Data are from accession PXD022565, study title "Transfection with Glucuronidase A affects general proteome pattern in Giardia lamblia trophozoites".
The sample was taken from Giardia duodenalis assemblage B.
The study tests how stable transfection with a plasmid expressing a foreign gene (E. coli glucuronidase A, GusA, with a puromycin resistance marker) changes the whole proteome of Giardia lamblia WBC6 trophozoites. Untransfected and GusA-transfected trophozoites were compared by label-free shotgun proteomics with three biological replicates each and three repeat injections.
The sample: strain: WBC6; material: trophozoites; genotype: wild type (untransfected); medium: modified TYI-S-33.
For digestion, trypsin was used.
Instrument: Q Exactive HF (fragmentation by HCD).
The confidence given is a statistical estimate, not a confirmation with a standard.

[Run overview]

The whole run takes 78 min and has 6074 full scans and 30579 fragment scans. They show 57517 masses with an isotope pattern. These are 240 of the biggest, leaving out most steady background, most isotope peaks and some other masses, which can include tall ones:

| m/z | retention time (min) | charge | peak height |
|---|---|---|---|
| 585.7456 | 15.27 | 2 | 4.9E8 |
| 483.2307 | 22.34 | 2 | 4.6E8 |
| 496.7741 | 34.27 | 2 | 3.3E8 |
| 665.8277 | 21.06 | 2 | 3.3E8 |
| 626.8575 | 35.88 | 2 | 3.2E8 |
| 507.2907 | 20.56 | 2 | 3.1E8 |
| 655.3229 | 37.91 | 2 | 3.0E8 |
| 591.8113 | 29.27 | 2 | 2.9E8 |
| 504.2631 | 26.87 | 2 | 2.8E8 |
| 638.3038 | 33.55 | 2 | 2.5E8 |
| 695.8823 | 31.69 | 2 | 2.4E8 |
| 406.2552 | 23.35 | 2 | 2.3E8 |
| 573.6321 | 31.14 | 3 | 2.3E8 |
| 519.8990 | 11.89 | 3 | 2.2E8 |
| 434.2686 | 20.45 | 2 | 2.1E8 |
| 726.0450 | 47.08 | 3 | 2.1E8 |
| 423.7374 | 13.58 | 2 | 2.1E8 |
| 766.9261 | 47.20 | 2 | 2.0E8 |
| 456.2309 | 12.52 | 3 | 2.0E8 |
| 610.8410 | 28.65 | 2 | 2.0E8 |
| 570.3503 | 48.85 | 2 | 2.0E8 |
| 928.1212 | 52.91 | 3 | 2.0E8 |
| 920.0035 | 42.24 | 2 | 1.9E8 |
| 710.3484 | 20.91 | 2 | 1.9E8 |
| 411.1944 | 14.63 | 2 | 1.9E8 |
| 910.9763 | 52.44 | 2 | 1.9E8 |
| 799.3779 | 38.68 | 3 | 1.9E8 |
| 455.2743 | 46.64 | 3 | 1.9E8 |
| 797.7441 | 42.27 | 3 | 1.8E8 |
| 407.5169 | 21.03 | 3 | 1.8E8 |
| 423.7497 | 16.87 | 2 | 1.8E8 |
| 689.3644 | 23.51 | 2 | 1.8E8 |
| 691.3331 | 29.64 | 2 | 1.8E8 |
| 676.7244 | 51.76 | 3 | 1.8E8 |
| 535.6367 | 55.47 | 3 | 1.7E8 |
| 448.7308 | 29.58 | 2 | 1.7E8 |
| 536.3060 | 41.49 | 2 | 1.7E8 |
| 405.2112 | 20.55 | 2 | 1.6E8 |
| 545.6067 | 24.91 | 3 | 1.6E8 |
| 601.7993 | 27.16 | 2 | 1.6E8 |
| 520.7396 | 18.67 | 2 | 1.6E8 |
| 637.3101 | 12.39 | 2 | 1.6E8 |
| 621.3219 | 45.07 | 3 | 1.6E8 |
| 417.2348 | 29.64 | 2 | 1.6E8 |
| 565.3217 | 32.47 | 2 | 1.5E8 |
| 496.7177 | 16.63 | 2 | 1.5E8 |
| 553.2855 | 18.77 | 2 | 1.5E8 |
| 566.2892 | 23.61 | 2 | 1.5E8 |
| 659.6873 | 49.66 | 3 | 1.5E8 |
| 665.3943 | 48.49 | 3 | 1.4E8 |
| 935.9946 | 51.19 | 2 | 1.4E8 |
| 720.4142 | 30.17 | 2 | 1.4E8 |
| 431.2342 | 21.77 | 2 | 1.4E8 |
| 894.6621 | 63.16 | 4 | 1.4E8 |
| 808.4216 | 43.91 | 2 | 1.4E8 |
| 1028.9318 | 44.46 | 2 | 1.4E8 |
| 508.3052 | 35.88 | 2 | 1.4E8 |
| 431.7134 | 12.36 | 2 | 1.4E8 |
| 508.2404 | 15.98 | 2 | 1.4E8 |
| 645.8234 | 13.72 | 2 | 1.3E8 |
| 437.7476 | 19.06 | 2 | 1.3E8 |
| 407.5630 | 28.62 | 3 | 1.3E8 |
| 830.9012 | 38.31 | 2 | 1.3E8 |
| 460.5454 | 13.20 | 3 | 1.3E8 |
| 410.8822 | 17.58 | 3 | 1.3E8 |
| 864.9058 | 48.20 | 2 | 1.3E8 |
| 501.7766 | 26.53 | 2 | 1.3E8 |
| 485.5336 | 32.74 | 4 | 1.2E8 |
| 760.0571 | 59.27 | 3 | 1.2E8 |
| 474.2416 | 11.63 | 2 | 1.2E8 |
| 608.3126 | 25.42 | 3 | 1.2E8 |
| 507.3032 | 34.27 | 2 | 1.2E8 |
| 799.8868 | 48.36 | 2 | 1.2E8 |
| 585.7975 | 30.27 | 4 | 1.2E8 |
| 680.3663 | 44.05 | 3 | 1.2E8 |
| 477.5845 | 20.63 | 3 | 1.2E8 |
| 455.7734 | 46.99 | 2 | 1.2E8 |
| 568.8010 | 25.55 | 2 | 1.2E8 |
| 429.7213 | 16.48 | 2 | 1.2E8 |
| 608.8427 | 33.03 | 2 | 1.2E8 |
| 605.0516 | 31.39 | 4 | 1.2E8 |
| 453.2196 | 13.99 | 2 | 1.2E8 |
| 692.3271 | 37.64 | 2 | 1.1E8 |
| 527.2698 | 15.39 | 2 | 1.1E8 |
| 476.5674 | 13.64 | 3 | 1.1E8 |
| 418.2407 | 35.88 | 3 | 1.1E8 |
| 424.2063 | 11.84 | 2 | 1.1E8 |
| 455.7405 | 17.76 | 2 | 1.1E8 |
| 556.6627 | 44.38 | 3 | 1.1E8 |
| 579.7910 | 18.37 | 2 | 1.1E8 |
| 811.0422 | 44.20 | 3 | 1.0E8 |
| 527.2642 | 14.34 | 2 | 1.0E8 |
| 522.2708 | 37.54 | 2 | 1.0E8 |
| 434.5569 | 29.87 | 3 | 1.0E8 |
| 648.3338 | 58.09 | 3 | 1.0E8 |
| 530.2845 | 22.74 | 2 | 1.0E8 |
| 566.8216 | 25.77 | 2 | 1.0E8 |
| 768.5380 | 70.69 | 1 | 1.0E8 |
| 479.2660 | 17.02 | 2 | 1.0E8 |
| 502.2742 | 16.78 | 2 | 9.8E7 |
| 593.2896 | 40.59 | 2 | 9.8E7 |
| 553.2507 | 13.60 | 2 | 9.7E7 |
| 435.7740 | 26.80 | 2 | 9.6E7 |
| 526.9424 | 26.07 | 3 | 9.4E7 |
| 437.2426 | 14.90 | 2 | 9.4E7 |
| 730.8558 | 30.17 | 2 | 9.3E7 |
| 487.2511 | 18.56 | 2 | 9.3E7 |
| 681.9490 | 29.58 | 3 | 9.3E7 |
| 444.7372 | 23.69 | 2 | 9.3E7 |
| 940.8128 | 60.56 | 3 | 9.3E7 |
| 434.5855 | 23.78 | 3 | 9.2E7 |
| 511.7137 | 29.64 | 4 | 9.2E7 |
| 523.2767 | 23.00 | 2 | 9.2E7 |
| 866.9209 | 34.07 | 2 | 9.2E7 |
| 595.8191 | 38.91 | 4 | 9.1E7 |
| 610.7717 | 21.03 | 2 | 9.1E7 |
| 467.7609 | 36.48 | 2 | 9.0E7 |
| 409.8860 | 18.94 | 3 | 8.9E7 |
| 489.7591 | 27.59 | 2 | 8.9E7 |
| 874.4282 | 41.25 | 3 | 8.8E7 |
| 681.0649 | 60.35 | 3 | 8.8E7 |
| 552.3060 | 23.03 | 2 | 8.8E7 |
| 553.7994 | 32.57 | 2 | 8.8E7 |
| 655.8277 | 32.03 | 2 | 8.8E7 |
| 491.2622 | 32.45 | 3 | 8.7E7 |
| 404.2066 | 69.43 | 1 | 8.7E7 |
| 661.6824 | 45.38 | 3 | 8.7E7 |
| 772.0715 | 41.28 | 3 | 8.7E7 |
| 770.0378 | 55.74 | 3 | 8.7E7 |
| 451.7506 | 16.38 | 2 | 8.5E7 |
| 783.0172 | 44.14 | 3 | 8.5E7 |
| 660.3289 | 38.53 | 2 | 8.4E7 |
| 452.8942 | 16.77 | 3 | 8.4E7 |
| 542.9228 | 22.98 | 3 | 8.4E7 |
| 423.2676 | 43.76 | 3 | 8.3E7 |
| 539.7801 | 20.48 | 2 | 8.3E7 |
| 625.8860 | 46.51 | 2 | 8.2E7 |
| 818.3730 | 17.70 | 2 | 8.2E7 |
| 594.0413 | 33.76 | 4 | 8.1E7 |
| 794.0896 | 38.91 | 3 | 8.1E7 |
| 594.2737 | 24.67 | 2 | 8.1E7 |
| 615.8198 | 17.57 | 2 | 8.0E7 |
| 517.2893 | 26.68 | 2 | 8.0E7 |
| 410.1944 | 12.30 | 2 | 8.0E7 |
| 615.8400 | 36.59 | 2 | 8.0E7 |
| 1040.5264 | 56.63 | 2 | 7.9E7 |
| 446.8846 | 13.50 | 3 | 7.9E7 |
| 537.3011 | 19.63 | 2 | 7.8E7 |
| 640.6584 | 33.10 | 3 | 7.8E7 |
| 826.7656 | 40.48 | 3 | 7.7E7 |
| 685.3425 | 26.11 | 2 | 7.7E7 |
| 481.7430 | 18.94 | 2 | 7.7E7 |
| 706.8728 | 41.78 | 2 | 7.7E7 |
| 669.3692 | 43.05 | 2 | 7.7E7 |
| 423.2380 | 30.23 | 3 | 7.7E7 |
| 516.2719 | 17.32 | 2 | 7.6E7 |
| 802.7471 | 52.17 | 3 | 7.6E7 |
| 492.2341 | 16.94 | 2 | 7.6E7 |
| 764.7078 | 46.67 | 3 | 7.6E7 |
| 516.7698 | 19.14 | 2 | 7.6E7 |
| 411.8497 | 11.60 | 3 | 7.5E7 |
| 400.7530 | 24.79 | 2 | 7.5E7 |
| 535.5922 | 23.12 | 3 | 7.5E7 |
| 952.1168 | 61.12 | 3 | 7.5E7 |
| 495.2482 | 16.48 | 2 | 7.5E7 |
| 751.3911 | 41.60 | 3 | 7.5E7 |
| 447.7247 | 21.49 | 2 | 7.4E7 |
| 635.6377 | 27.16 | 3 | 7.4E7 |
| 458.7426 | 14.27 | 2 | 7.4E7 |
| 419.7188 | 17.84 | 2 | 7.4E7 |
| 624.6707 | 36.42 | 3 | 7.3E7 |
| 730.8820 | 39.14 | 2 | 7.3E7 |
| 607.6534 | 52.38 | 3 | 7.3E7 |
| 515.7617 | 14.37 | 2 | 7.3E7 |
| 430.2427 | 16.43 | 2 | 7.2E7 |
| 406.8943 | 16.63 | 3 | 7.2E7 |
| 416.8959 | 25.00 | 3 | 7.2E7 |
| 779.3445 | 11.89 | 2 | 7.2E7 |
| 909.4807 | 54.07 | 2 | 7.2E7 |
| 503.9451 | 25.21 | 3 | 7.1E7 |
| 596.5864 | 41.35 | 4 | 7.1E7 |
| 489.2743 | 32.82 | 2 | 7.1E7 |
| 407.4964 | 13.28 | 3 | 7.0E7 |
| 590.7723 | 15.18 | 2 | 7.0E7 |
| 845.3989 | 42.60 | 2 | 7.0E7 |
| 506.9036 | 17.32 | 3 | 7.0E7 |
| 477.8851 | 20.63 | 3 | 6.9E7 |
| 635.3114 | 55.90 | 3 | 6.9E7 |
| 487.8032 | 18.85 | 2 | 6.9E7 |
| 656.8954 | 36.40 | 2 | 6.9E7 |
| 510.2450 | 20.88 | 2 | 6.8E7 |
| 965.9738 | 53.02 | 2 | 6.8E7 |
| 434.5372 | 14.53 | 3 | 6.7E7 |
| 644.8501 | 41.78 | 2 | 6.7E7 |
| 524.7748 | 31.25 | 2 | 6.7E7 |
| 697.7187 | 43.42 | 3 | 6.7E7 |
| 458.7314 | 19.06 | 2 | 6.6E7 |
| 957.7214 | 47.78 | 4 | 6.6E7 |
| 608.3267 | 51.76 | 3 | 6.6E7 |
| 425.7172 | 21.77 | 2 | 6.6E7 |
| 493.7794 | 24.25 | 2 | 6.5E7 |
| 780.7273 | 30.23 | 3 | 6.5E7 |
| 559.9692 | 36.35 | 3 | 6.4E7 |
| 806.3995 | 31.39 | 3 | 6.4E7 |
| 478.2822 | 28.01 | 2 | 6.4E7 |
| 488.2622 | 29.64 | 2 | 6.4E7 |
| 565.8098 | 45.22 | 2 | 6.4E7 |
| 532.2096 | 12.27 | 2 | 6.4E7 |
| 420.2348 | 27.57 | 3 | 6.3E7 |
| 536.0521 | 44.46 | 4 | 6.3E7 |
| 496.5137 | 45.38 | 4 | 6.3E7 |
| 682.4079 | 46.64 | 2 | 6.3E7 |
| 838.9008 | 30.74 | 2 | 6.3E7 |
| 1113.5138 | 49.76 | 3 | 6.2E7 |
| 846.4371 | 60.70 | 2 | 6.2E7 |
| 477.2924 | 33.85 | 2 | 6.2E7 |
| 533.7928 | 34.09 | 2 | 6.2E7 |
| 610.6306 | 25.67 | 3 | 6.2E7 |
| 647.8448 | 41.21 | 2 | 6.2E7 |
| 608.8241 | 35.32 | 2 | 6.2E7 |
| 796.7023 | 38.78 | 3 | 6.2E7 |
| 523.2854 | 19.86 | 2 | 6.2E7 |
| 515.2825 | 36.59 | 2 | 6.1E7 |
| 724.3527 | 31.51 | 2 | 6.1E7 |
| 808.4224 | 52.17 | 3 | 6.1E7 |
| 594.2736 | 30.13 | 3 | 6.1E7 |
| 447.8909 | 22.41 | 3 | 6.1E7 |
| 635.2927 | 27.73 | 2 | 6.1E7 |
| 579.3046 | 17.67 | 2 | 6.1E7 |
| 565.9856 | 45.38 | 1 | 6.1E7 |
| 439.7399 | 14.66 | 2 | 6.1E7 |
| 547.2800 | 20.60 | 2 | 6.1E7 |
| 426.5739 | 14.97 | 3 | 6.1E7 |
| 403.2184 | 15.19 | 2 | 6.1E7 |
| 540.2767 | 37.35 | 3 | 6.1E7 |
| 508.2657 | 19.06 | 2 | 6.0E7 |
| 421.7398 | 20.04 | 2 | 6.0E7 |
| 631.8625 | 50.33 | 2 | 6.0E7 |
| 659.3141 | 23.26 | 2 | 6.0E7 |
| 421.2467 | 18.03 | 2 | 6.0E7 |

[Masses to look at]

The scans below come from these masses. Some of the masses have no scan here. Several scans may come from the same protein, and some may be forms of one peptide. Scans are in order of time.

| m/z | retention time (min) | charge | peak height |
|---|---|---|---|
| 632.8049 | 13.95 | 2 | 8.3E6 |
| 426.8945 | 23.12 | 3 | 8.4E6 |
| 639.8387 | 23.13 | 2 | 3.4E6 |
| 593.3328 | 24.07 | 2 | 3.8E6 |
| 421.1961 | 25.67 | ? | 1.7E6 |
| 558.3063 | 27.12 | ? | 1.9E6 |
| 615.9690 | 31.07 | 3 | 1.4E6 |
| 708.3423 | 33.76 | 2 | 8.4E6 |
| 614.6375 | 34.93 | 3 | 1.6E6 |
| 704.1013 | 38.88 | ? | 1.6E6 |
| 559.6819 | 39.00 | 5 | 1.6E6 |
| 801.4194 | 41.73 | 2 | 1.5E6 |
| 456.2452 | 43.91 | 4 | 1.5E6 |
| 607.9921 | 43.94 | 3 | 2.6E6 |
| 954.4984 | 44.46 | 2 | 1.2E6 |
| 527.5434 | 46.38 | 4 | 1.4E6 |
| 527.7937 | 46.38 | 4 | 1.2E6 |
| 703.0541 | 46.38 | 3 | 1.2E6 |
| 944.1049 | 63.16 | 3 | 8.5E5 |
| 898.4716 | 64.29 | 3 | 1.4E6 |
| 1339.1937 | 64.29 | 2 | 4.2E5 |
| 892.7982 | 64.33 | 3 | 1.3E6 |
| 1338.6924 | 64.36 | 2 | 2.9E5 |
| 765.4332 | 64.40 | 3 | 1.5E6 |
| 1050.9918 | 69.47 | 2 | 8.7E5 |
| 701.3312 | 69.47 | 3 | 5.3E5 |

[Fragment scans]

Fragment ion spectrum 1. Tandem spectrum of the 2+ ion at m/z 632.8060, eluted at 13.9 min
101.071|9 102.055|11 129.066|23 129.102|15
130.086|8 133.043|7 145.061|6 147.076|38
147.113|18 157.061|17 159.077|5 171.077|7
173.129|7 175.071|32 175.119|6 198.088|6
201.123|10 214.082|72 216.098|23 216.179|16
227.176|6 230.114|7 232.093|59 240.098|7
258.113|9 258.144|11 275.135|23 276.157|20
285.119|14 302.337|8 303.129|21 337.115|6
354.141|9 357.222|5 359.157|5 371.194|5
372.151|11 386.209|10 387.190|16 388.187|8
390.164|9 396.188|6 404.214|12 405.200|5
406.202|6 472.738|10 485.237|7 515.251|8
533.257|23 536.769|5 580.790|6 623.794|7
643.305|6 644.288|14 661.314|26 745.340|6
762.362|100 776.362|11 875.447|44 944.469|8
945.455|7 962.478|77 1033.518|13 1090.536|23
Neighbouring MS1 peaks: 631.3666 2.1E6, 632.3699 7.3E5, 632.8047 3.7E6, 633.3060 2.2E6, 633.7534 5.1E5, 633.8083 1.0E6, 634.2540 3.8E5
Peak assignments:
  147.113 y1 +K
  276.157 y2 +E
  404.214 y3 +Q
  533.257 y4 +E
  661.314 y5 +Q
  762.362 y6 +T
  875.447 y7 +L
  962.478 y8 +S
  1033.518 y9 +A
  1090.536 y10 +G
  175.071 b2 +SS
  232.093 b3 +G
  303.129 b4 +A
  390.164 b5 +S
  129.102 y1-H2O
  130.086 y1-NH3
  258.144 y2-H2O
  387.190 y3-NH3
  515.251 y4-H2O
  643.305 y5-H2O
  644.288 y5-NH3
  745.340 y6-NH3
  944.469 y8-H2O
  945.455 y8-NH3
  472.738 y8-H2O++
  536.769 y10-H2O++
  157.061 b2-H2O
  214.082 b3-H2O
  285.119 b4-H2O
  372.151 b5-H2O
  485.237 b6-H2O
  147.076 a2
  275.135 a4
  623.794 precursor-H2O++
  129.066 GA internal
  145.061 SG internal
  159.077 AS internal
  173.129 SL-CO internal
  198.088 SGA-H2O internal
  201.123 SL internal
  216.098 SGA internal
  230.114 TQ internal
  359.157 TQE internal
  101.071 immonium Q
  102.055 immonium E
ID: SSGASLTQEQEK
Estimated probability: 99%

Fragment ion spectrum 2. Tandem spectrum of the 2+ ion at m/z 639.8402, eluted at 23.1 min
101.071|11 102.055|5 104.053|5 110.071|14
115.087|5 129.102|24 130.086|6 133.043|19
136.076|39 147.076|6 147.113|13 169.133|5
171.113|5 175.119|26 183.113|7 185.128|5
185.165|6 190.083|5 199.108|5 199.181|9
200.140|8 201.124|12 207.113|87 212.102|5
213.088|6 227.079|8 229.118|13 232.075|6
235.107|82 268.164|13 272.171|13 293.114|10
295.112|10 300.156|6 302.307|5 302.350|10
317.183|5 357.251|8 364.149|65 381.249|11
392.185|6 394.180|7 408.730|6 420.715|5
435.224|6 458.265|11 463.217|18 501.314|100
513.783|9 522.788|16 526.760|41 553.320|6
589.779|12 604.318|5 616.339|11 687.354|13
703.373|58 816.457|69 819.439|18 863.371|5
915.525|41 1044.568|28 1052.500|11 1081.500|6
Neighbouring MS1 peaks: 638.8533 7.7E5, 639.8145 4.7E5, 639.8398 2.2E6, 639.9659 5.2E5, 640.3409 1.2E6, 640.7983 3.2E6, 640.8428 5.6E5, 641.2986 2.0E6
Peak assignments:
  175.119 y1 +R
  501.314 y4 +PTK
  616.339 y5 +D
  703.373 y6 +S
  816.457 y7 +L
  408.730 y7++
  915.525 y8 +V
  458.265 y8++
  1044.568 y9 +E
  522.788 y9++
  604.318 y10++ +Y
  235.107 b2 +AY
  364.149 b3 +E
  463.217 b4 +V
  513.783 y9-H2O++
  207.113 a2
  435.224 a4
  171.113 PT-CO internal
  183.113 LS-H2O internal
  199.108 PT internal
  201.124 LS internal
  213.088 DP internal
  229.118 EV internal
  293.114 YE internal
  102.055 immonium E
  136.076 immonium Y
ID: AYEVLSDPTKR
Estimated probability: 99%

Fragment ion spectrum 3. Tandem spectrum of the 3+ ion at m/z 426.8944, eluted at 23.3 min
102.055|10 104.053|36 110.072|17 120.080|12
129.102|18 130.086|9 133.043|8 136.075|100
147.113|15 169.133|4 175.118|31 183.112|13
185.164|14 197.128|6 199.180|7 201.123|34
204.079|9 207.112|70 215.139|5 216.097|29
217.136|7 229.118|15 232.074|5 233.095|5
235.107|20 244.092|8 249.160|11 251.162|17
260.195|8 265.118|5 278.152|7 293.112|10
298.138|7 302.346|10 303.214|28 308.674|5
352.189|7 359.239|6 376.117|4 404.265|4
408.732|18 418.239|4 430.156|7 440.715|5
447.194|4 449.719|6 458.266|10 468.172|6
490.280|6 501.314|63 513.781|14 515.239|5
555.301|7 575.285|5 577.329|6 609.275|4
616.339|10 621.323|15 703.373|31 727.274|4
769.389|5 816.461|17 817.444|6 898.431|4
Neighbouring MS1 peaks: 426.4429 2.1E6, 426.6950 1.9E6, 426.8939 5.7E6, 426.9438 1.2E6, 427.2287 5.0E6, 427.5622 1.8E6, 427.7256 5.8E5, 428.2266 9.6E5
The same neutral mass as scan 2, in a different charge state and at about the same time. Recurring here: scan 2's b2, y1, y4, y5, y6, y7, y7++ and y8++.
Peak assignments:
  175.118 y1 +R
  303.214 y2 +K
  404.265 y3 +T
  501.314 y4 +P
  251.162 y4++
  616.339 y5 +D
  308.674 y5++
  703.373 y6 +S
  352.189 y6++
  816.461 y7 +L
  408.732 y7++
  458.266 y8++ +V
  235.107 b2 +AY
  513.781 y9-H2O++
  207.112 a2
  183.112 LS-H2O internal
  201.123 LS internal
  229.118 EV internal
  265.118 YE-CO internal
  293.112 YE internal
  102.055 immonium E
  136.075 immonium Y
ID: AYEVLSDPTKR
Estimated probability: 99%

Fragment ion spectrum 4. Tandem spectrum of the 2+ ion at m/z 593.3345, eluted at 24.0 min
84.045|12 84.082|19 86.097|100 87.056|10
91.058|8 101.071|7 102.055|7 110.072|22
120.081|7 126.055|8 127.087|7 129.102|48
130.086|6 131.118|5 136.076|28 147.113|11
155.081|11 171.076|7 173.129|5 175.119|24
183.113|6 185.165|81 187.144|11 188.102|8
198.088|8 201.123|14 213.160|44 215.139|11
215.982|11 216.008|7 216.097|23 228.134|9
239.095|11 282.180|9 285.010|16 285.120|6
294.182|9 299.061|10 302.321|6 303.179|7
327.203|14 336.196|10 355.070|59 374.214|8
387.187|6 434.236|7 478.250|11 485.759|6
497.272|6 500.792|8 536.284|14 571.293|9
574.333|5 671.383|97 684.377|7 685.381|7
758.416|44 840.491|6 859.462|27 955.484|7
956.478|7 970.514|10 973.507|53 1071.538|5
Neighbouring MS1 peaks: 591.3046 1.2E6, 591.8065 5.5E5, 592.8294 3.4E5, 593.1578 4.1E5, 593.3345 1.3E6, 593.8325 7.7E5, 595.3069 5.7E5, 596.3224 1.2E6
Peak assignments:
  175.119 y1 +R
  303.179 y3 +GA
  374.214 y4 +A
  574.333 y6 +SL
  671.383 y7 +P
  336.196 y7++
  758.416 y8 +S
  859.462 y9 +T
  973.507 y10 +N
  213.160 b2 +VL
  327.203 b3 +N
  956.478 y10-NH3
  478.250 y10-H2O++
  497.272 b5-H2O
  185.165 a2
  173.129 SL-CO internal
  183.113 SL-H2O internal
  188.102 NT-CO internal
  198.088 NT-H2O internal
  201.123 SL internal
  216.097 NT internal
  228.134 LN internal
  86.097 immonium L/I
  87.056 immonium N
ID: VLNTSPSLAGAR
Estimated probability: 99%

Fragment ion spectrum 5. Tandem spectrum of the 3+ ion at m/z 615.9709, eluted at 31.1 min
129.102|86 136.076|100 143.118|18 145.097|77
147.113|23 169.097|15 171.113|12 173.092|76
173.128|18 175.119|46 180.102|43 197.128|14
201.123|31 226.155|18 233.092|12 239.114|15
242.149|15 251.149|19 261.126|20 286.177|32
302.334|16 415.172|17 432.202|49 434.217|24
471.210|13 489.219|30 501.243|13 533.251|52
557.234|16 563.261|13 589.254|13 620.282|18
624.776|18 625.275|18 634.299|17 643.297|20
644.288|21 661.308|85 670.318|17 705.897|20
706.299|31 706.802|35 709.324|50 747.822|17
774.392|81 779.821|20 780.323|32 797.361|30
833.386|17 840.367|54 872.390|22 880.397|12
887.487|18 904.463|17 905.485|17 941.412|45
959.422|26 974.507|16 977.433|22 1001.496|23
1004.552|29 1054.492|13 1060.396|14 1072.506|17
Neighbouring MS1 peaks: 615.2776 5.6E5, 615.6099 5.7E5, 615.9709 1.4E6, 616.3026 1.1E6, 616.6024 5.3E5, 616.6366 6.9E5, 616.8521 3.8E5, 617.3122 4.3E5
Peak assignments:
  175.119 y1 +R
  432.202 y3 +PC[Carbamidomethyl]
  533.251 y4 +T
  661.308 y5 +Q
  774.392 y6 +L
  974.507 y8 +SI
  251.149 b2 +LH
  709.324 b7
  872.390 b8 +Y
  959.422 b9 +S
  1072.506 b10 +I
  415.172 y3-NH3
  643.297 y5-H2O
  644.288 y5-NH3
  434.217 b4-H2O
  563.261 b5-H2O
  620.282 b6-H2O
  941.412 b9-H2O
  471.210 b9-H2O++
  1054.492 b10-H2O
  173.128 SI-CO internal
  201.123 SI internal
  242.149 LQ internal
  136.076 immonium Y
ID: LHSNEGAYSILQTPC[Carbamidomethyl]R
Estimated probability: 99%

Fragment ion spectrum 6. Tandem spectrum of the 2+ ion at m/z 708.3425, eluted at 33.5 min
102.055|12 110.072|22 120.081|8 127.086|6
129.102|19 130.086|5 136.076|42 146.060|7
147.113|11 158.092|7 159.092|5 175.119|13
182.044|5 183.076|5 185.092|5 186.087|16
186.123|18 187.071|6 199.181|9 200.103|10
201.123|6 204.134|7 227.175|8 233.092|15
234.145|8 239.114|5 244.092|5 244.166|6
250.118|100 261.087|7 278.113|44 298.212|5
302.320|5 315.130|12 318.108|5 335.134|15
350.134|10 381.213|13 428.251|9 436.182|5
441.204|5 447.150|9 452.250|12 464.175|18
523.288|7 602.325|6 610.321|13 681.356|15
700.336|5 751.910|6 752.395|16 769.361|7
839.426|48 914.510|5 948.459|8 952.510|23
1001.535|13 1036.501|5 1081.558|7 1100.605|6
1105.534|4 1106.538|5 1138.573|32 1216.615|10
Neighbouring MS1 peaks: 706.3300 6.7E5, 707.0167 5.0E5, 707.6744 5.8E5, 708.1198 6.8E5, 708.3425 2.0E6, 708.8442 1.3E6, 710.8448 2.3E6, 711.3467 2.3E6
Peak assignments:
  147.113 y1 +K
  234.145 y2 +S
  381.213 y3 +F
  452.250 y4 +A
  523.288 y5 +A
  610.321 y6 +S
  681.356 y7 +A
  752.395 y8 +A
  839.426 y9 +S
  952.510 y10 +I
  1081.558 y11 +E
  1138.573 y12 +G
  278.113 b2 +NY
  335.134 b3 +G
  464.175 b4 +E
  129.102 y1-H2O
  130.086 y1-NH3
  261.087 b2-NH3
  318.108 b3-NH3
  447.150 b4-NH3
  250.118 a2
  436.182 a4
  187.071 GE internal
  201.123 IS internal
  350.134 YGE internal
  102.055 immonium E
  120.081 immonium F
  136.076 immonium Y
ID: NYGEISAASAAFSK
Estimated probability: 99%

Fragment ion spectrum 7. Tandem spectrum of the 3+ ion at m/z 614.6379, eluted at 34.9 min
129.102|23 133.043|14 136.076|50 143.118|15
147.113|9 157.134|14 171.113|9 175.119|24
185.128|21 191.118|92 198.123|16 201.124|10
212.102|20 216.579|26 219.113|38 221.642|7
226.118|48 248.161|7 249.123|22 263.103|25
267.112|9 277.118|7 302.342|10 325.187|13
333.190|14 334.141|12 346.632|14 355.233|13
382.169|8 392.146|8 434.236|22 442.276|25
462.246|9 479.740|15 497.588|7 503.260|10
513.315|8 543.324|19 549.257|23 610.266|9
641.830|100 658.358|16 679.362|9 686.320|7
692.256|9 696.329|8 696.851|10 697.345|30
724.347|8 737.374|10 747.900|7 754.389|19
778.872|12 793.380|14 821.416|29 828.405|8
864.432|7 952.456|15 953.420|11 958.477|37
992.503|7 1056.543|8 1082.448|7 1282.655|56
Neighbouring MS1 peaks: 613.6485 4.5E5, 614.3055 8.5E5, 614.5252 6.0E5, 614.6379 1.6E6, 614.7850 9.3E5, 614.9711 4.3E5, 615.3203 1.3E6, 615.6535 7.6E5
Peak assignments:
  175.119 y1 +R
  442.276 y4 +LGP
  221.642 y4++
  543.324 y5 +T
  658.358 y6 +D
  821.416 y7 +Y
  958.477 y8 +H
  479.740 y8++
  1282.655 y11 +PNI
  641.830 y11++
  754.389 y13++ +PQ
  503.260 y13+++
  219.113 b2 +AF
  334.141 b3 +D
  696.851 y12-H2O++
  697.345 y12-NH3++
  191.118 a2
  143.118 LG-CO internal
  171.113 LG internal
  198.123 PQ-CO internal
  212.102 PN internal
  226.118 PQ internal
  263.103 FD internal
  325.187 PNI internal
  462.246 PNIH internal
  136.076 immonium Y
ID: AFDPQPNIHYDTLGPR at M+1
Estimated probability: 99%

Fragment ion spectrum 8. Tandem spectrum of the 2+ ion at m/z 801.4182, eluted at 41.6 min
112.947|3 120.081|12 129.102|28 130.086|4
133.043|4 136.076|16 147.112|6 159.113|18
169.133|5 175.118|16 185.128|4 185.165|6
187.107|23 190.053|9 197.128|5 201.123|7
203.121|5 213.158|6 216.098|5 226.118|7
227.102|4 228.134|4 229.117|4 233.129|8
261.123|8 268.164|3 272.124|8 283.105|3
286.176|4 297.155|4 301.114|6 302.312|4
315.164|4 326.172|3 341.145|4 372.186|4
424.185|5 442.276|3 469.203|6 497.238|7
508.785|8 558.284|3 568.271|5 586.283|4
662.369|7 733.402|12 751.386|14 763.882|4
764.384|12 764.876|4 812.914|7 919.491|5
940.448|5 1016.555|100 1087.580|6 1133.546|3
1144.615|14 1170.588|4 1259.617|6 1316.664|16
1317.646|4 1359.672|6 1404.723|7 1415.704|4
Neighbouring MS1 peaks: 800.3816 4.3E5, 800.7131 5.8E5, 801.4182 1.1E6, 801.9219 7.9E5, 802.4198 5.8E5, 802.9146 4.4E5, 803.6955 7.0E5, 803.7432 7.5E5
Peak assignments:
  175.118 y1 +R
  662.369 y6
  733.402 y7 +A
  919.491 y9 +SV
  1016.555 y10 +P
  508.785 y10++
  1087.580 y11 +A
  1144.615 y12 +G
  1316.664 y14 +GD
  187.107 b2 +SV
  286.176 b3 +V
  586.283 b7
  268.164 b3-H2O
  497.238 b6-H2O
  568.271 b7-H2O
  159.113 a2
  558.284 a7
  185.165 LV-CO internal
  213.158 LV internal
  226.118 GAP internal
  228.134 VAG internal
  272.124 VGD internal
  301.114 GDGA internal
  315.164 SVAG internal
  341.145 DGAP internal
ID: SVVGDGAPSVAGMLVSR
Estimated probability: 99%

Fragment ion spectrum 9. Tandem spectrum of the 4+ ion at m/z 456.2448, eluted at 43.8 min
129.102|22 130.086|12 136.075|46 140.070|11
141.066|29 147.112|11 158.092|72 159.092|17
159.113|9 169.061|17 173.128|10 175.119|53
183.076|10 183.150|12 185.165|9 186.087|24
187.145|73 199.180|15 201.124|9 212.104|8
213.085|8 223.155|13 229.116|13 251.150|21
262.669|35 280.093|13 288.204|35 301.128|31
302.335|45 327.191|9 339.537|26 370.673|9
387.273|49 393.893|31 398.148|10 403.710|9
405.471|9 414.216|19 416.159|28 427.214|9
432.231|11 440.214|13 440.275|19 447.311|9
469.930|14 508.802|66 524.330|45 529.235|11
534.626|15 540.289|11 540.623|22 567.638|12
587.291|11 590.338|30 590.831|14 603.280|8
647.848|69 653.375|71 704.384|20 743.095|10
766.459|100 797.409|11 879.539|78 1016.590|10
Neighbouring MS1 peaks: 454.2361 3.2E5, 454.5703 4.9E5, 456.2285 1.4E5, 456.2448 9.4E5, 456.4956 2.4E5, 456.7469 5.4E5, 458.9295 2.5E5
Peak assignments:
  175.119 y1 +R
  288.204 y2 +L
  387.273 y3 +V
  524.330 y4 +H
  262.669 y4++
  653.375 y5 +E
  327.191 y5++
  766.459 y6 +L
  879.539 y7 +L
  440.275 y7++
  1016.590 y8 +H
  508.802 y8++
  339.537 y8+++
  590.338 y9++ +Y
  393.893 y9+++
  647.848 y10++ +D
  432.231 y10+++
  704.384 y11++ +I
  469.930 y11+++
  186.087 b2 +NA
  169.061 b2-NH3
  158.092 a2
  201.124 ID-CO internal
  223.155 HL-CO internal
  229.116 ID internal
  251.150 HL internal
  301.128 YH internal
  414.216 YHL internal
  416.159 DYH internal
  136.075 immonium Y
ID: NAQTIDYHLLEHVLR
Estimated probability: 99%

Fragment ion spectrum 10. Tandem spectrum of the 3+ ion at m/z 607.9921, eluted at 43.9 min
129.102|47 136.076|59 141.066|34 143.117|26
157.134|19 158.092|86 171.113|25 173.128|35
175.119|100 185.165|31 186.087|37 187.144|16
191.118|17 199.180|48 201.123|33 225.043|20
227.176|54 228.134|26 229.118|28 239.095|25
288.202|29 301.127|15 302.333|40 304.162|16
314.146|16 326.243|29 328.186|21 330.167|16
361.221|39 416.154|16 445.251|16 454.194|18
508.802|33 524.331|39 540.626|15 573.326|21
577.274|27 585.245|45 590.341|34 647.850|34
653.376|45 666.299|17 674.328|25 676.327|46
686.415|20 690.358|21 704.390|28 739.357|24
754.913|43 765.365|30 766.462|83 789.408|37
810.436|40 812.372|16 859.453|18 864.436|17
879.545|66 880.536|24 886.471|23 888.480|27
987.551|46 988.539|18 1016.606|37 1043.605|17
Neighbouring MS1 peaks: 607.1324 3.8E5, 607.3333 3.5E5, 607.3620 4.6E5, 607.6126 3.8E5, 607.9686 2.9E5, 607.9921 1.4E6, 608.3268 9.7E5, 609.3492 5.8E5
Same neutral mass as scan 9, at another charge and at about the same time. Shared peaks include that scan's y5, y6, y7, y8, y8++, y9++, y10++ and y11++.
Peak assignments:
  175.119 y1 +R
  288.202 y2 +L
  524.331 y4 +HV
  653.376 y5 +E
  766.462 y6 +L
  879.545 y7 +L
  1016.606 y8 +H
  508.802 y8++
  590.341 y9++ +Y
  647.850 y10++ +D
  704.390 y11++ +I
  754.913 y12++ +T
  186.087 b2 +NA
  314.146 b3 +Q
  810.436 y13-NH3++
  158.092 a2
  330.167 TID internal
  416.154 DYH internal
  136.076 immonium Y
ID: NAQTIDYHLLEHVLR
Estimated probability: 99%

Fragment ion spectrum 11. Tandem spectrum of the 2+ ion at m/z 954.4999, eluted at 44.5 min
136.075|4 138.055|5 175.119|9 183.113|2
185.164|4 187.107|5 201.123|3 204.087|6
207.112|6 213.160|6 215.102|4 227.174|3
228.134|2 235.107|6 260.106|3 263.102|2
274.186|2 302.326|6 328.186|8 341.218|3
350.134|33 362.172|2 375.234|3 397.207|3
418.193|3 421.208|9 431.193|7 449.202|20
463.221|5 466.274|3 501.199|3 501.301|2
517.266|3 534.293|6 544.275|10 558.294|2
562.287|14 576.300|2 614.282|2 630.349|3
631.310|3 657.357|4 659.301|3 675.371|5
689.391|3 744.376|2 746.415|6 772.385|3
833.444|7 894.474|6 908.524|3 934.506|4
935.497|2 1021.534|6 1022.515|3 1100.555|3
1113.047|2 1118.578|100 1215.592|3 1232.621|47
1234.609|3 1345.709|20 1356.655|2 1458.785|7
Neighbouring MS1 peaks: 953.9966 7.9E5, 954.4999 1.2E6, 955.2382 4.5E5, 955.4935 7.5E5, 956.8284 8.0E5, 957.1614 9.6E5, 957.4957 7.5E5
Peak assignments:
  175.119 y1 +R
  274.186 y2 +V
  375.234 y3 +T
  689.391 y6 +SNL
  746.415 y7 +G
  833.444 y8 +S
  1021.534 y10 +ST
  1118.578 y11 +P
  1232.621 y12 +N
  1345.709 y13 +L
  1458.785 y14 +L
  235.107 b2 +SF
  350.134 b3 +D
  449.202 b4 +V
  562.287 b5 +L
  675.371 b6 +L
  1215.592 y12-NH3
  431.193 b4-H2O
  544.275 b5-H2O
  657.357 b6-H2O
  772.385 b7-NH3
  207.112 a2
  421.208 a4
  534.293 a5
  183.113 TV-H2O internal
  185.164 VL-CO internal
  187.107 DV-CO internal
  201.123 TV internal
  213.160 VL internal
  215.102 DV internal
  227.174 LL internal
  228.134 LN internal
  263.102 FD internal
  328.186 DVL internal
  341.218 LLN internal
  362.172 FDV internal
ID: SFDVLLNPSTSGSNLTVR at M+1
Estimated probability: 99%

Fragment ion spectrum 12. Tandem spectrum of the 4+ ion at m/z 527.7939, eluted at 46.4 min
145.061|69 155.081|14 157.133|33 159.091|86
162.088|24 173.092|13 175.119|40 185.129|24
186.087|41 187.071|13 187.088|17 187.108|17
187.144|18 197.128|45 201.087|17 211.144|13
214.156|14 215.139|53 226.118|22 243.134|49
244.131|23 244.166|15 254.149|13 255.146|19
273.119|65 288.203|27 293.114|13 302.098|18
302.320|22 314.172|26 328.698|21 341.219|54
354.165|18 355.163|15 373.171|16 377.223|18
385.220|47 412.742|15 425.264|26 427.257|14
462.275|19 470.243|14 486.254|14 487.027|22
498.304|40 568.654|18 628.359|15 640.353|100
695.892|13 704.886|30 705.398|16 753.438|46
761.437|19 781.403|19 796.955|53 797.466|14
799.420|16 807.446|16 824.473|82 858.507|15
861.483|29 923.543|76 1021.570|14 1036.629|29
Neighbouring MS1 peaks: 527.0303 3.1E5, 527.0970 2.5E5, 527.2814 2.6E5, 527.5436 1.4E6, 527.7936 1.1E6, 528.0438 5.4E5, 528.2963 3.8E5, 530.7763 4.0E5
Peak assignments:
  175.119 y1 +R
  288.203 y2 +I
  425.264 y3 +H
  640.353 y5 +NT
  753.438 y6 +L
  377.223 y6++
  824.473 y7 +A
  412.742 y7++
  923.543 y8 +V
  462.275 y8++
  1036.629 y9 +I
  427.257 y11+++ +DK
  761.437 y13++ +LE
  796.955 y14++ +A
  861.483 y15++ +E
  145.061 b2 +SG
  273.119 b3 +Q
  255.146 y4-NH3++
  807.446 y7-NH3
  695.892 y12-H2O++
  157.133 AL-CO internal
  173.092 EA-CO internal
  185.129 AL internal
  186.087 GQ internal
  201.087 EA internal
  215.139 IE-CO internal
  243.134 IE internal
  244.131 DK internal
  314.172 IEA internal
  355.163 EDK-H2O internal
  373.171 EDK internal
  486.254 LEDK internal
ID: SGQIEALEDKIVALNTHIR at M+1
Estimated probability: 99%

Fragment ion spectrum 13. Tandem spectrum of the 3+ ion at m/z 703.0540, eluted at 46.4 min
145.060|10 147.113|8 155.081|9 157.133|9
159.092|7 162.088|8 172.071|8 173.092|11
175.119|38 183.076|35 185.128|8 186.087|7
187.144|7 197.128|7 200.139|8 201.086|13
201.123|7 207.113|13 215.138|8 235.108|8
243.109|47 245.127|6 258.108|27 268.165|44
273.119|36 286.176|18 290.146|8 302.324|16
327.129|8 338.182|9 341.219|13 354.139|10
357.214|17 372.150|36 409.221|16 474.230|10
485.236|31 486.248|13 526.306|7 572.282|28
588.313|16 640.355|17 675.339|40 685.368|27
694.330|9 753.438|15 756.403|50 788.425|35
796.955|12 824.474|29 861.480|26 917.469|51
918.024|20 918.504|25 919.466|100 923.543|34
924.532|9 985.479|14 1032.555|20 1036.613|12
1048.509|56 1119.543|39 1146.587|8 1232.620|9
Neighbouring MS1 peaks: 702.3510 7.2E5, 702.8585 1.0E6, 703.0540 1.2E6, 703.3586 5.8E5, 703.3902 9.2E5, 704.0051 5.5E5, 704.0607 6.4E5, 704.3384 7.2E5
Peak assignments:
  175.119 y1 +R
  526.306 y4 +THI
  640.355 y5 +N
  753.438 y6 +L
  824.474 y7 +A
  923.543 y8 +V
  796.955 y14++
  861.480 y15++ +E
  918.024 y16++ +I
  145.060 b2 +SG
  273.119 b3 +Q
  245.127 a3
ID: SGQIEALEDKIVALNTHIR
Estimated probability: 99%
Likely interfering peptide: ATLAMELSNALDR (2+, m/z 702.86): b2 173.092, b3 286.176, y2 290.146, b4 357.214, y5 588.313, y6 675.339, y7 788.425, y8 917.469, y9 1048.509, y10 1119.543

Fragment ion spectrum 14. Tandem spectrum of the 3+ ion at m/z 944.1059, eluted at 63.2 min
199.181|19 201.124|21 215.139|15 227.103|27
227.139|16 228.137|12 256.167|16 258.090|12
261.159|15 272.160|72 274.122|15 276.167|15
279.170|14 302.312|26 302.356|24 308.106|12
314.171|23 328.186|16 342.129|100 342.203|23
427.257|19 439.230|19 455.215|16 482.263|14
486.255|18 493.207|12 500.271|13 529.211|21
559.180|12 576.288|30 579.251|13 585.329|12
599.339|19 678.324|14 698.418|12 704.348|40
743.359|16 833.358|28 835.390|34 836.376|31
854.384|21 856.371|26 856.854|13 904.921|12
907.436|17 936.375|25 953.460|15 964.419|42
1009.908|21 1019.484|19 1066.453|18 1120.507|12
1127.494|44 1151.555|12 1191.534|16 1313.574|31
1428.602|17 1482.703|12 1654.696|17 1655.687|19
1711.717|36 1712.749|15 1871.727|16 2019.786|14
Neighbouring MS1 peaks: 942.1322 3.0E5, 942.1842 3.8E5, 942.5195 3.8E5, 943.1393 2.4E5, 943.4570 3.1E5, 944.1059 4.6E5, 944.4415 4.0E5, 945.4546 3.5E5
Peak assignments:
  276.167 y2 +TR
  439.230 y3 +Y
  576.288 y4 +H
  704.348 y6 +GA
  835.390 y7 +M
  1127.494 y9 +YE
  1313.574 y10 +W
  1428.602 y11 +D
  1654.696 y13 +PE
  1711.717 y14 +G
  936.375 y15++ +C[Carbamidomethyl]
  1009.908 y16++ +F
  1066.453 y17++ +L
  272.160 b3 +SAL
  500.271 b5 +ID
  599.339 b6 +V
  482.263 b5-H2O
  227.103 PE internal
  261.159 LF internal
  308.106 FC[Carbamidomethyl] internal
  314.171 DVV internal
  328.186 IDV internal
  342.129 PED internal
  342.203 LID internal
  427.257 IDVV internal
  1655.687 y13 isotope
ID: SALIDVVLFC[Carbamidomethyl]GPEDWYEMGAHYTR at M+1
Estimated probability: 99%

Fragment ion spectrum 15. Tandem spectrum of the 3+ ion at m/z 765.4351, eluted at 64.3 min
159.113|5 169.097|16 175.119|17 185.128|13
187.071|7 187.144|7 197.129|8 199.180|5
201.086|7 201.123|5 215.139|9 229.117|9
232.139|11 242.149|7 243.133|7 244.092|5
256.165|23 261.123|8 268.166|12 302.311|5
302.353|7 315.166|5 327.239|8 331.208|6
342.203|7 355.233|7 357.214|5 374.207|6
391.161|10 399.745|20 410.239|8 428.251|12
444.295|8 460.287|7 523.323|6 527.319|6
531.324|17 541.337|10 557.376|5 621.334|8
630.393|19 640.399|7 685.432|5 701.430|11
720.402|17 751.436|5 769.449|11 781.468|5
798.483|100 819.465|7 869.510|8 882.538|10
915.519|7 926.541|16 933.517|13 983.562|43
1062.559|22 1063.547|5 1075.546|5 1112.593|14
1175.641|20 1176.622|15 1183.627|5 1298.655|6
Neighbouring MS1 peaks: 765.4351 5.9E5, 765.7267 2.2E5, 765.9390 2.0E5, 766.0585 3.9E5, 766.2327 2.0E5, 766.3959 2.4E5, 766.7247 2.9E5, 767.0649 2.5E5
Peak assignments:
  175.119 y1 +R
  460.287 y4 +TAL
  531.324 y5 +A
  630.393 y6 +V
  701.430 y7 +A
  798.483 y8 +P
  399.745 y8++
  869.510 y9 +A
  926.541 y10 +G
  983.562 y11 +G
  1112.593 y12 +E
  1183.627 y13 +A
  1298.655 y14 +D
  933.517 y19++
  215.139 b2 +LT
  357.214 b4 +AA
  428.251 b5 +A
  541.337 b6 +L
  640.399 b7 +V
  769.449 b8 +E
  882.538 b9 +L
  781.468 y8-NH3
  197.129 b2-H2O
  268.166 b3-H2O
  410.239 b5-H2O
  523.323 b6-H2O
  751.436 b8-H2O
  187.144 a2
  169.097 AP internal
  185.128 AL internal
  187.071 DA internal
  201.086 AE internal
  201.123 VE-CO internal
  229.117 VE internal
  242.149 AVA internal
  243.133 EL internal
  244.092 EGG internal
  256.165 AAL internal
  315.166 TAAA internal
  342.203 LVE internal
  355.233 AALV internal
ID: LTAAALVELLDAEGGAPAVATALR at M+1
Estimated probability: 99%

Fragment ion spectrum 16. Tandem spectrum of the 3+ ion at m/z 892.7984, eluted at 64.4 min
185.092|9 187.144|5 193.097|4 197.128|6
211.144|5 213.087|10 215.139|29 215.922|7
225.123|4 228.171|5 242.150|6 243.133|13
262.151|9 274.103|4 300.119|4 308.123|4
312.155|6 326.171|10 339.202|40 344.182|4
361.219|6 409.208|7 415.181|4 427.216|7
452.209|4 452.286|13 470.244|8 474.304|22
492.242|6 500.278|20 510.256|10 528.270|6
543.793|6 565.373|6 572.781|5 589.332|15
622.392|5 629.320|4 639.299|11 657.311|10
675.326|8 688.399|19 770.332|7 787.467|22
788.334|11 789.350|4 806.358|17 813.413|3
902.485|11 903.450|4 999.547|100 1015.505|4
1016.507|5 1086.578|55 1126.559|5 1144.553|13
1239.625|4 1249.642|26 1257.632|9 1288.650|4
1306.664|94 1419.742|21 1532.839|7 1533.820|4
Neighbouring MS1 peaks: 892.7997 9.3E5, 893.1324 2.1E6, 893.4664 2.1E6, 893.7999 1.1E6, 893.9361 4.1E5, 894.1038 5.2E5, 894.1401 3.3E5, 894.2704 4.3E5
Peak assignments:
  262.151 y2 +SR
  361.219 y3 +V
  474.304 y4 +L
  589.332 y5 +D
  688.399 y6 +V
  787.467 y7 +V
  902.485 y8 +D
  999.547 y9 +P
  500.278 y9++
  1086.578 y10 +S
  543.793 y10++
  1249.642 y11 +Y
  1306.664 y12 +G
  1419.742 y13 +L
  1532.839 y14 +L
  243.133 b2 +EI
  344.182 b3 +T
  675.326 b6 +TTE
  806.358 b7 +M
  1016.507 b9 +PL
  1144.553 b10 +Q
  1257.632 b11 +L
  1288.650 y12-H2O
  225.123 b2-H2O
  326.171 b3-H2O
  427.216 b4-H2O
  528.270 b5-H2O
  657.311 b6-H2O
  1239.625 b11-H2O
  215.139 a2
  185.092 SP internal
  211.144 PL internal
  213.087 PD internal
  242.150 LQ internal
  300.119 SPD internal
  308.123 GYS internal
  312.155 PDV internal
  339.202 PLQ internal
  452.286 PLQL internal
  470.244 MPLQ internal
  565.373 PLQLL internal
  622.392 PLQLLG internal
ID: EITTTEMPLQLLGYSPDVVDLVSR
Estimated probability: 99%

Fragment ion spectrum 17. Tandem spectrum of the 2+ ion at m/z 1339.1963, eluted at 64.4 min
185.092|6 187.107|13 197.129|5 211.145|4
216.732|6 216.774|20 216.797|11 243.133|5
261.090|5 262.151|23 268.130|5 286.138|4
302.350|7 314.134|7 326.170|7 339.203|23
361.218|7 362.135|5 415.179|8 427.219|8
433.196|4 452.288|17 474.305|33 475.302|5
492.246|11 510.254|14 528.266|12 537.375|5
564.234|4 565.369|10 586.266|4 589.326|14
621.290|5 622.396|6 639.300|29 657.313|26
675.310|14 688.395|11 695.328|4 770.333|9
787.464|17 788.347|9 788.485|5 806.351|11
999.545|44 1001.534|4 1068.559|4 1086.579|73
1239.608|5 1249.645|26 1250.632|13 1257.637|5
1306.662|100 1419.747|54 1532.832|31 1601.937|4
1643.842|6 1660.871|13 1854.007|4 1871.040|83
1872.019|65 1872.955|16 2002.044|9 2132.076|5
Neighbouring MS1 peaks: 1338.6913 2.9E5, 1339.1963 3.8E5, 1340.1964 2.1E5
Peak assignments:
  262.151 y2 +SR
  361.218 y3 +V
  474.305 y4 +L
  589.326 y5 +D
  688.395 y6 +V
  787.464 y7 +V
  999.545 y9 +PD
  1086.579 y10 +S
  1249.645 y11 +Y
  1306.662 y12 +G
  1419.747 y13 +L
  1532.832 y14 +L
  1660.871 y15 +Q
  1871.040 y17 +PL
  2002.044 y18 +M
  1001.534 y18++
  243.133 b2 +EI
  675.310 b6
  806.351 b7 +M
  1257.637 b11
  1068.559 y10-H2O
  1643.842 y15-NH3
  1854.007 y17-NH3
  326.170 b3-H2O
  427.219 b4-H2O
  528.266 b5-H2O
  657.313 b6-H2O
  788.347 b7-H2O
  1239.608 b11-H2O
  185.092 SP internal
  187.107 VS internal
  211.145 PL internal
  261.090 EM internal
  339.203 PLQ internal
  362.135 TEM internal
  452.288 PLQL internal
  565.369 PLQLL internal
ID: EITTTEMPLQLLGYSPDVVDLVSR at M+1
Estimated probability: 99%

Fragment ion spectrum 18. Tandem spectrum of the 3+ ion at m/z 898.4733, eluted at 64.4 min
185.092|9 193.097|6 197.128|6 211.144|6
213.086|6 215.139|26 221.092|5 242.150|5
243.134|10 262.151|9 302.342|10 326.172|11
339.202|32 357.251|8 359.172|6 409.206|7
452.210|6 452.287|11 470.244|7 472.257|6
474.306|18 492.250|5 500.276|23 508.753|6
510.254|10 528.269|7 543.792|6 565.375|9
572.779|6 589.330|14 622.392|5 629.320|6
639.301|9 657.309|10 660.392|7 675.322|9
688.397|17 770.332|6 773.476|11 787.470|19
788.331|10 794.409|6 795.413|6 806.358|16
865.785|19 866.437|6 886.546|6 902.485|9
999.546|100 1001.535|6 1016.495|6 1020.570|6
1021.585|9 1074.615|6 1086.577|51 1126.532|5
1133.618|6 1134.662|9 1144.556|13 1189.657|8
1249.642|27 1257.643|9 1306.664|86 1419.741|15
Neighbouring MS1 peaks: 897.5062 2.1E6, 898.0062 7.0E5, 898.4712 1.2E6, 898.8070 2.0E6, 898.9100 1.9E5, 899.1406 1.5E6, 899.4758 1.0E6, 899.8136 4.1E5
Peak assignments:
  262.151 y2 +SR
  474.306 y4 +LV
  589.330 y5 +D
  688.397 y6 +V
  787.470 y7 +V
  902.485 y8 +D
  999.546 y9 +P
  500.276 y9++
  1086.577 y10 +S
  543.792 y10++
  1249.642 y11 +Y
  1306.664 y12 +G
  1419.741 y13 +L
  243.134 b2 +EI
  675.322 b6
  326.172 b3-H2O
  528.269 b5-H2O
  657.309 b6-H2O
  215.139 a2
  185.092 SP internal
  193.097 GY-CO internal
  211.144 PL internal
  213.086 PD internal
  221.092 GY internal
  242.150 LQ internal
  339.202 PLQ internal
  452.287 PLQL internal
  565.375 PLQLL internal
  622.392 PLQLLG internal
ID: EITTTEM[Oxidation]PLQLLGYSPDVVDLVSR at M+1
Estimated probability: 85%

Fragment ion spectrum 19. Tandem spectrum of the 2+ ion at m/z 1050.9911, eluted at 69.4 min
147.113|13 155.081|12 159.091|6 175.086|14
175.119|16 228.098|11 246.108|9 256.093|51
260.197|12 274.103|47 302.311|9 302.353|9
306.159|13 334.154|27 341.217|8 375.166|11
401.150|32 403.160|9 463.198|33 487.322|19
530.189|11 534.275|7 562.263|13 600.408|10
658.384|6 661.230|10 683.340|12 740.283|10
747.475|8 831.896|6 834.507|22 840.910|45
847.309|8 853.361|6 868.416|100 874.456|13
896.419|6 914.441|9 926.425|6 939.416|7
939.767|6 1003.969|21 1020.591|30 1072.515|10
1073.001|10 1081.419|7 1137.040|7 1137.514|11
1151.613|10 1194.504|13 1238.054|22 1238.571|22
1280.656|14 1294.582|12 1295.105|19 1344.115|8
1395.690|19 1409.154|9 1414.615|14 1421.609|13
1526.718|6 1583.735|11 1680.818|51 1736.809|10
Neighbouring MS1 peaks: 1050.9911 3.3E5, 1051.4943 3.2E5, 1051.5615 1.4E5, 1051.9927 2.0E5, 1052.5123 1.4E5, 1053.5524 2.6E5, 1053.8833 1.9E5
Peak assignments:
  147.113 y1 +K
  260.197 y2 +I
  487.322 y4 +NL
  600.408 y5 +I
  747.475 y6 +F
  834.507 y7 +S
  1020.591 y8 +W
  1151.613 y9 +M
  1280.656 y10 +E
  1395.690 y11 +D
  1526.718 y12 +M
  1583.735 y13 +G
  1680.818 y14 +P
  840.910 y14++
  914.441 y15++ +F
  274.103 b3 +DGT
  831.896 y14-H2O++
  256.093 b3-H2O
  403.160 b4-H2O
  246.108 a3
  341.217 INL internal
  401.150 PGMD internal
  530.189 PGMDE internal
  661.230 PGMDEM internal
  159.091 immonium W
ID: DGTFPGMDEMWSFINLIK
Estimated probability: 50%
Other candidates: DGTFPGMDEMWSFINIIK (confidence 50%)
Leucine and isoleucine cannot be told apart here.

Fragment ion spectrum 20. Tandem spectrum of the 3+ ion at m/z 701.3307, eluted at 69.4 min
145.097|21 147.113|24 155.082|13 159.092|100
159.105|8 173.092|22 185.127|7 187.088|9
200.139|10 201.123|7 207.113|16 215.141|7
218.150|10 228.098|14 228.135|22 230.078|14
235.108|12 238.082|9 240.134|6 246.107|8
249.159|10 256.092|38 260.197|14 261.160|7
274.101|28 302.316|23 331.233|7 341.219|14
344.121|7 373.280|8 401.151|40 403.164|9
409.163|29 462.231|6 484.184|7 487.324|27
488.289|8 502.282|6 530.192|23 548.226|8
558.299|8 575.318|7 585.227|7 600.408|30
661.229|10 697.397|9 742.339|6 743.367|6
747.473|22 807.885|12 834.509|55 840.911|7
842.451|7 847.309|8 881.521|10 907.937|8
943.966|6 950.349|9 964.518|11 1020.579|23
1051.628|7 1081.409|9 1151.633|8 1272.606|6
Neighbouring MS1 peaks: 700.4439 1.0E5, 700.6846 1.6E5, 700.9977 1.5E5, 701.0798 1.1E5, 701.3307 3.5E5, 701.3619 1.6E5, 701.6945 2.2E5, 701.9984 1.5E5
Peak assignments:
  147.113 y1 +K
  260.197 y2 +I
  373.280 y3 +L
  487.324 y4 +N
  600.408 y5 +I
  747.473 y6 +F
  834.509 y7 +S
  1020.579 y8 +W
  1151.633 y9 +M
  840.911 y14++
  274.101 b3 +DGT
  950.349 b9
  1081.409 b10 +M
  502.282 y8-NH3++
  256.092 b3-H2O
  403.164 b4-H2O
  246.107 a3
  155.082 PG internal
  200.139 IN-CO internal
  207.113 SF-CO internal
  228.135 IN internal
  235.108 SF internal
  261.160 FI internal
  341.219 INL internal
  401.151 PGMD internal
  488.289 FINL internal
  530.192 PGMDE internal
  661.229 PGMDEM internal
  159.092 immonium W
ID: DGTFPGMDEMWSFINLIK at M+1
Estimated probability: 98%

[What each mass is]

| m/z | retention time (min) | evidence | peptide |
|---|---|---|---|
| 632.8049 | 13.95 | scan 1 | SSGASLTQEQEK |
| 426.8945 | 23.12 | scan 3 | AYEVLSDPTKR |
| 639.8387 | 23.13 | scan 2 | AYEVLSDPTKR |
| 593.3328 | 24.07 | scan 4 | VLNTSPSLAGAR |
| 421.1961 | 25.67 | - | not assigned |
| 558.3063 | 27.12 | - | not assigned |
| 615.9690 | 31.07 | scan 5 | LHSNEGAYSILQTPC[Carbamidomethyl]R |
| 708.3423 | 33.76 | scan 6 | NYGEISAASAAFSK |
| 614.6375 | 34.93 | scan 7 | AFDPQPNIHYDTLGPR at M+1 |
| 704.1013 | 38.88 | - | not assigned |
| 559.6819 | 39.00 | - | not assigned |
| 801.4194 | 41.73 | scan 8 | SVVGDGAPSVAGMLVSR |
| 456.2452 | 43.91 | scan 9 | NAQTIDYHLLEHVLR |
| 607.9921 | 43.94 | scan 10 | NAQTIDYHLLEHVLR |
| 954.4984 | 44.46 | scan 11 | SFDVLLNPSTSGSNLTVR at M+1 |
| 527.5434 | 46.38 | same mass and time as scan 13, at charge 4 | SGQIEALEDKIVALNTHIR |
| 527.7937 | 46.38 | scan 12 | SGQIEALEDKIVALNTHIR at M+1 |
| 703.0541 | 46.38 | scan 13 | SGQIEALEDKIVALNTHIR |
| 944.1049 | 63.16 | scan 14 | SALIDVVLFC[Carbamidomethyl]GPEDWYEMGAHYTR at M+1 |
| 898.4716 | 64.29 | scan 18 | EITTTEM[Oxidation]PLQLLGYSPDVVDLVSR at M+1 |
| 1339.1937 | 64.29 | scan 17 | EITTTEMPLQLLGYSPDVVDLVSR at M+1 |
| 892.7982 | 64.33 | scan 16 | EITTTEMPLQLLGYSPDVVDLVSR |
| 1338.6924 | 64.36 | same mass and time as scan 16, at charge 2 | EITTTEMPLQLLGYSPDVVDLVSR |
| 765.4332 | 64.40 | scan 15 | LTAAALVELLDAEGGAPAVATALR at M+1 |
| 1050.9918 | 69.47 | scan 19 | DGTFPGMDEMWSFINLIK (I or L uncertain) |
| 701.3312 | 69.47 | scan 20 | DGTFPGMDEMWSFINLIK at M+1 |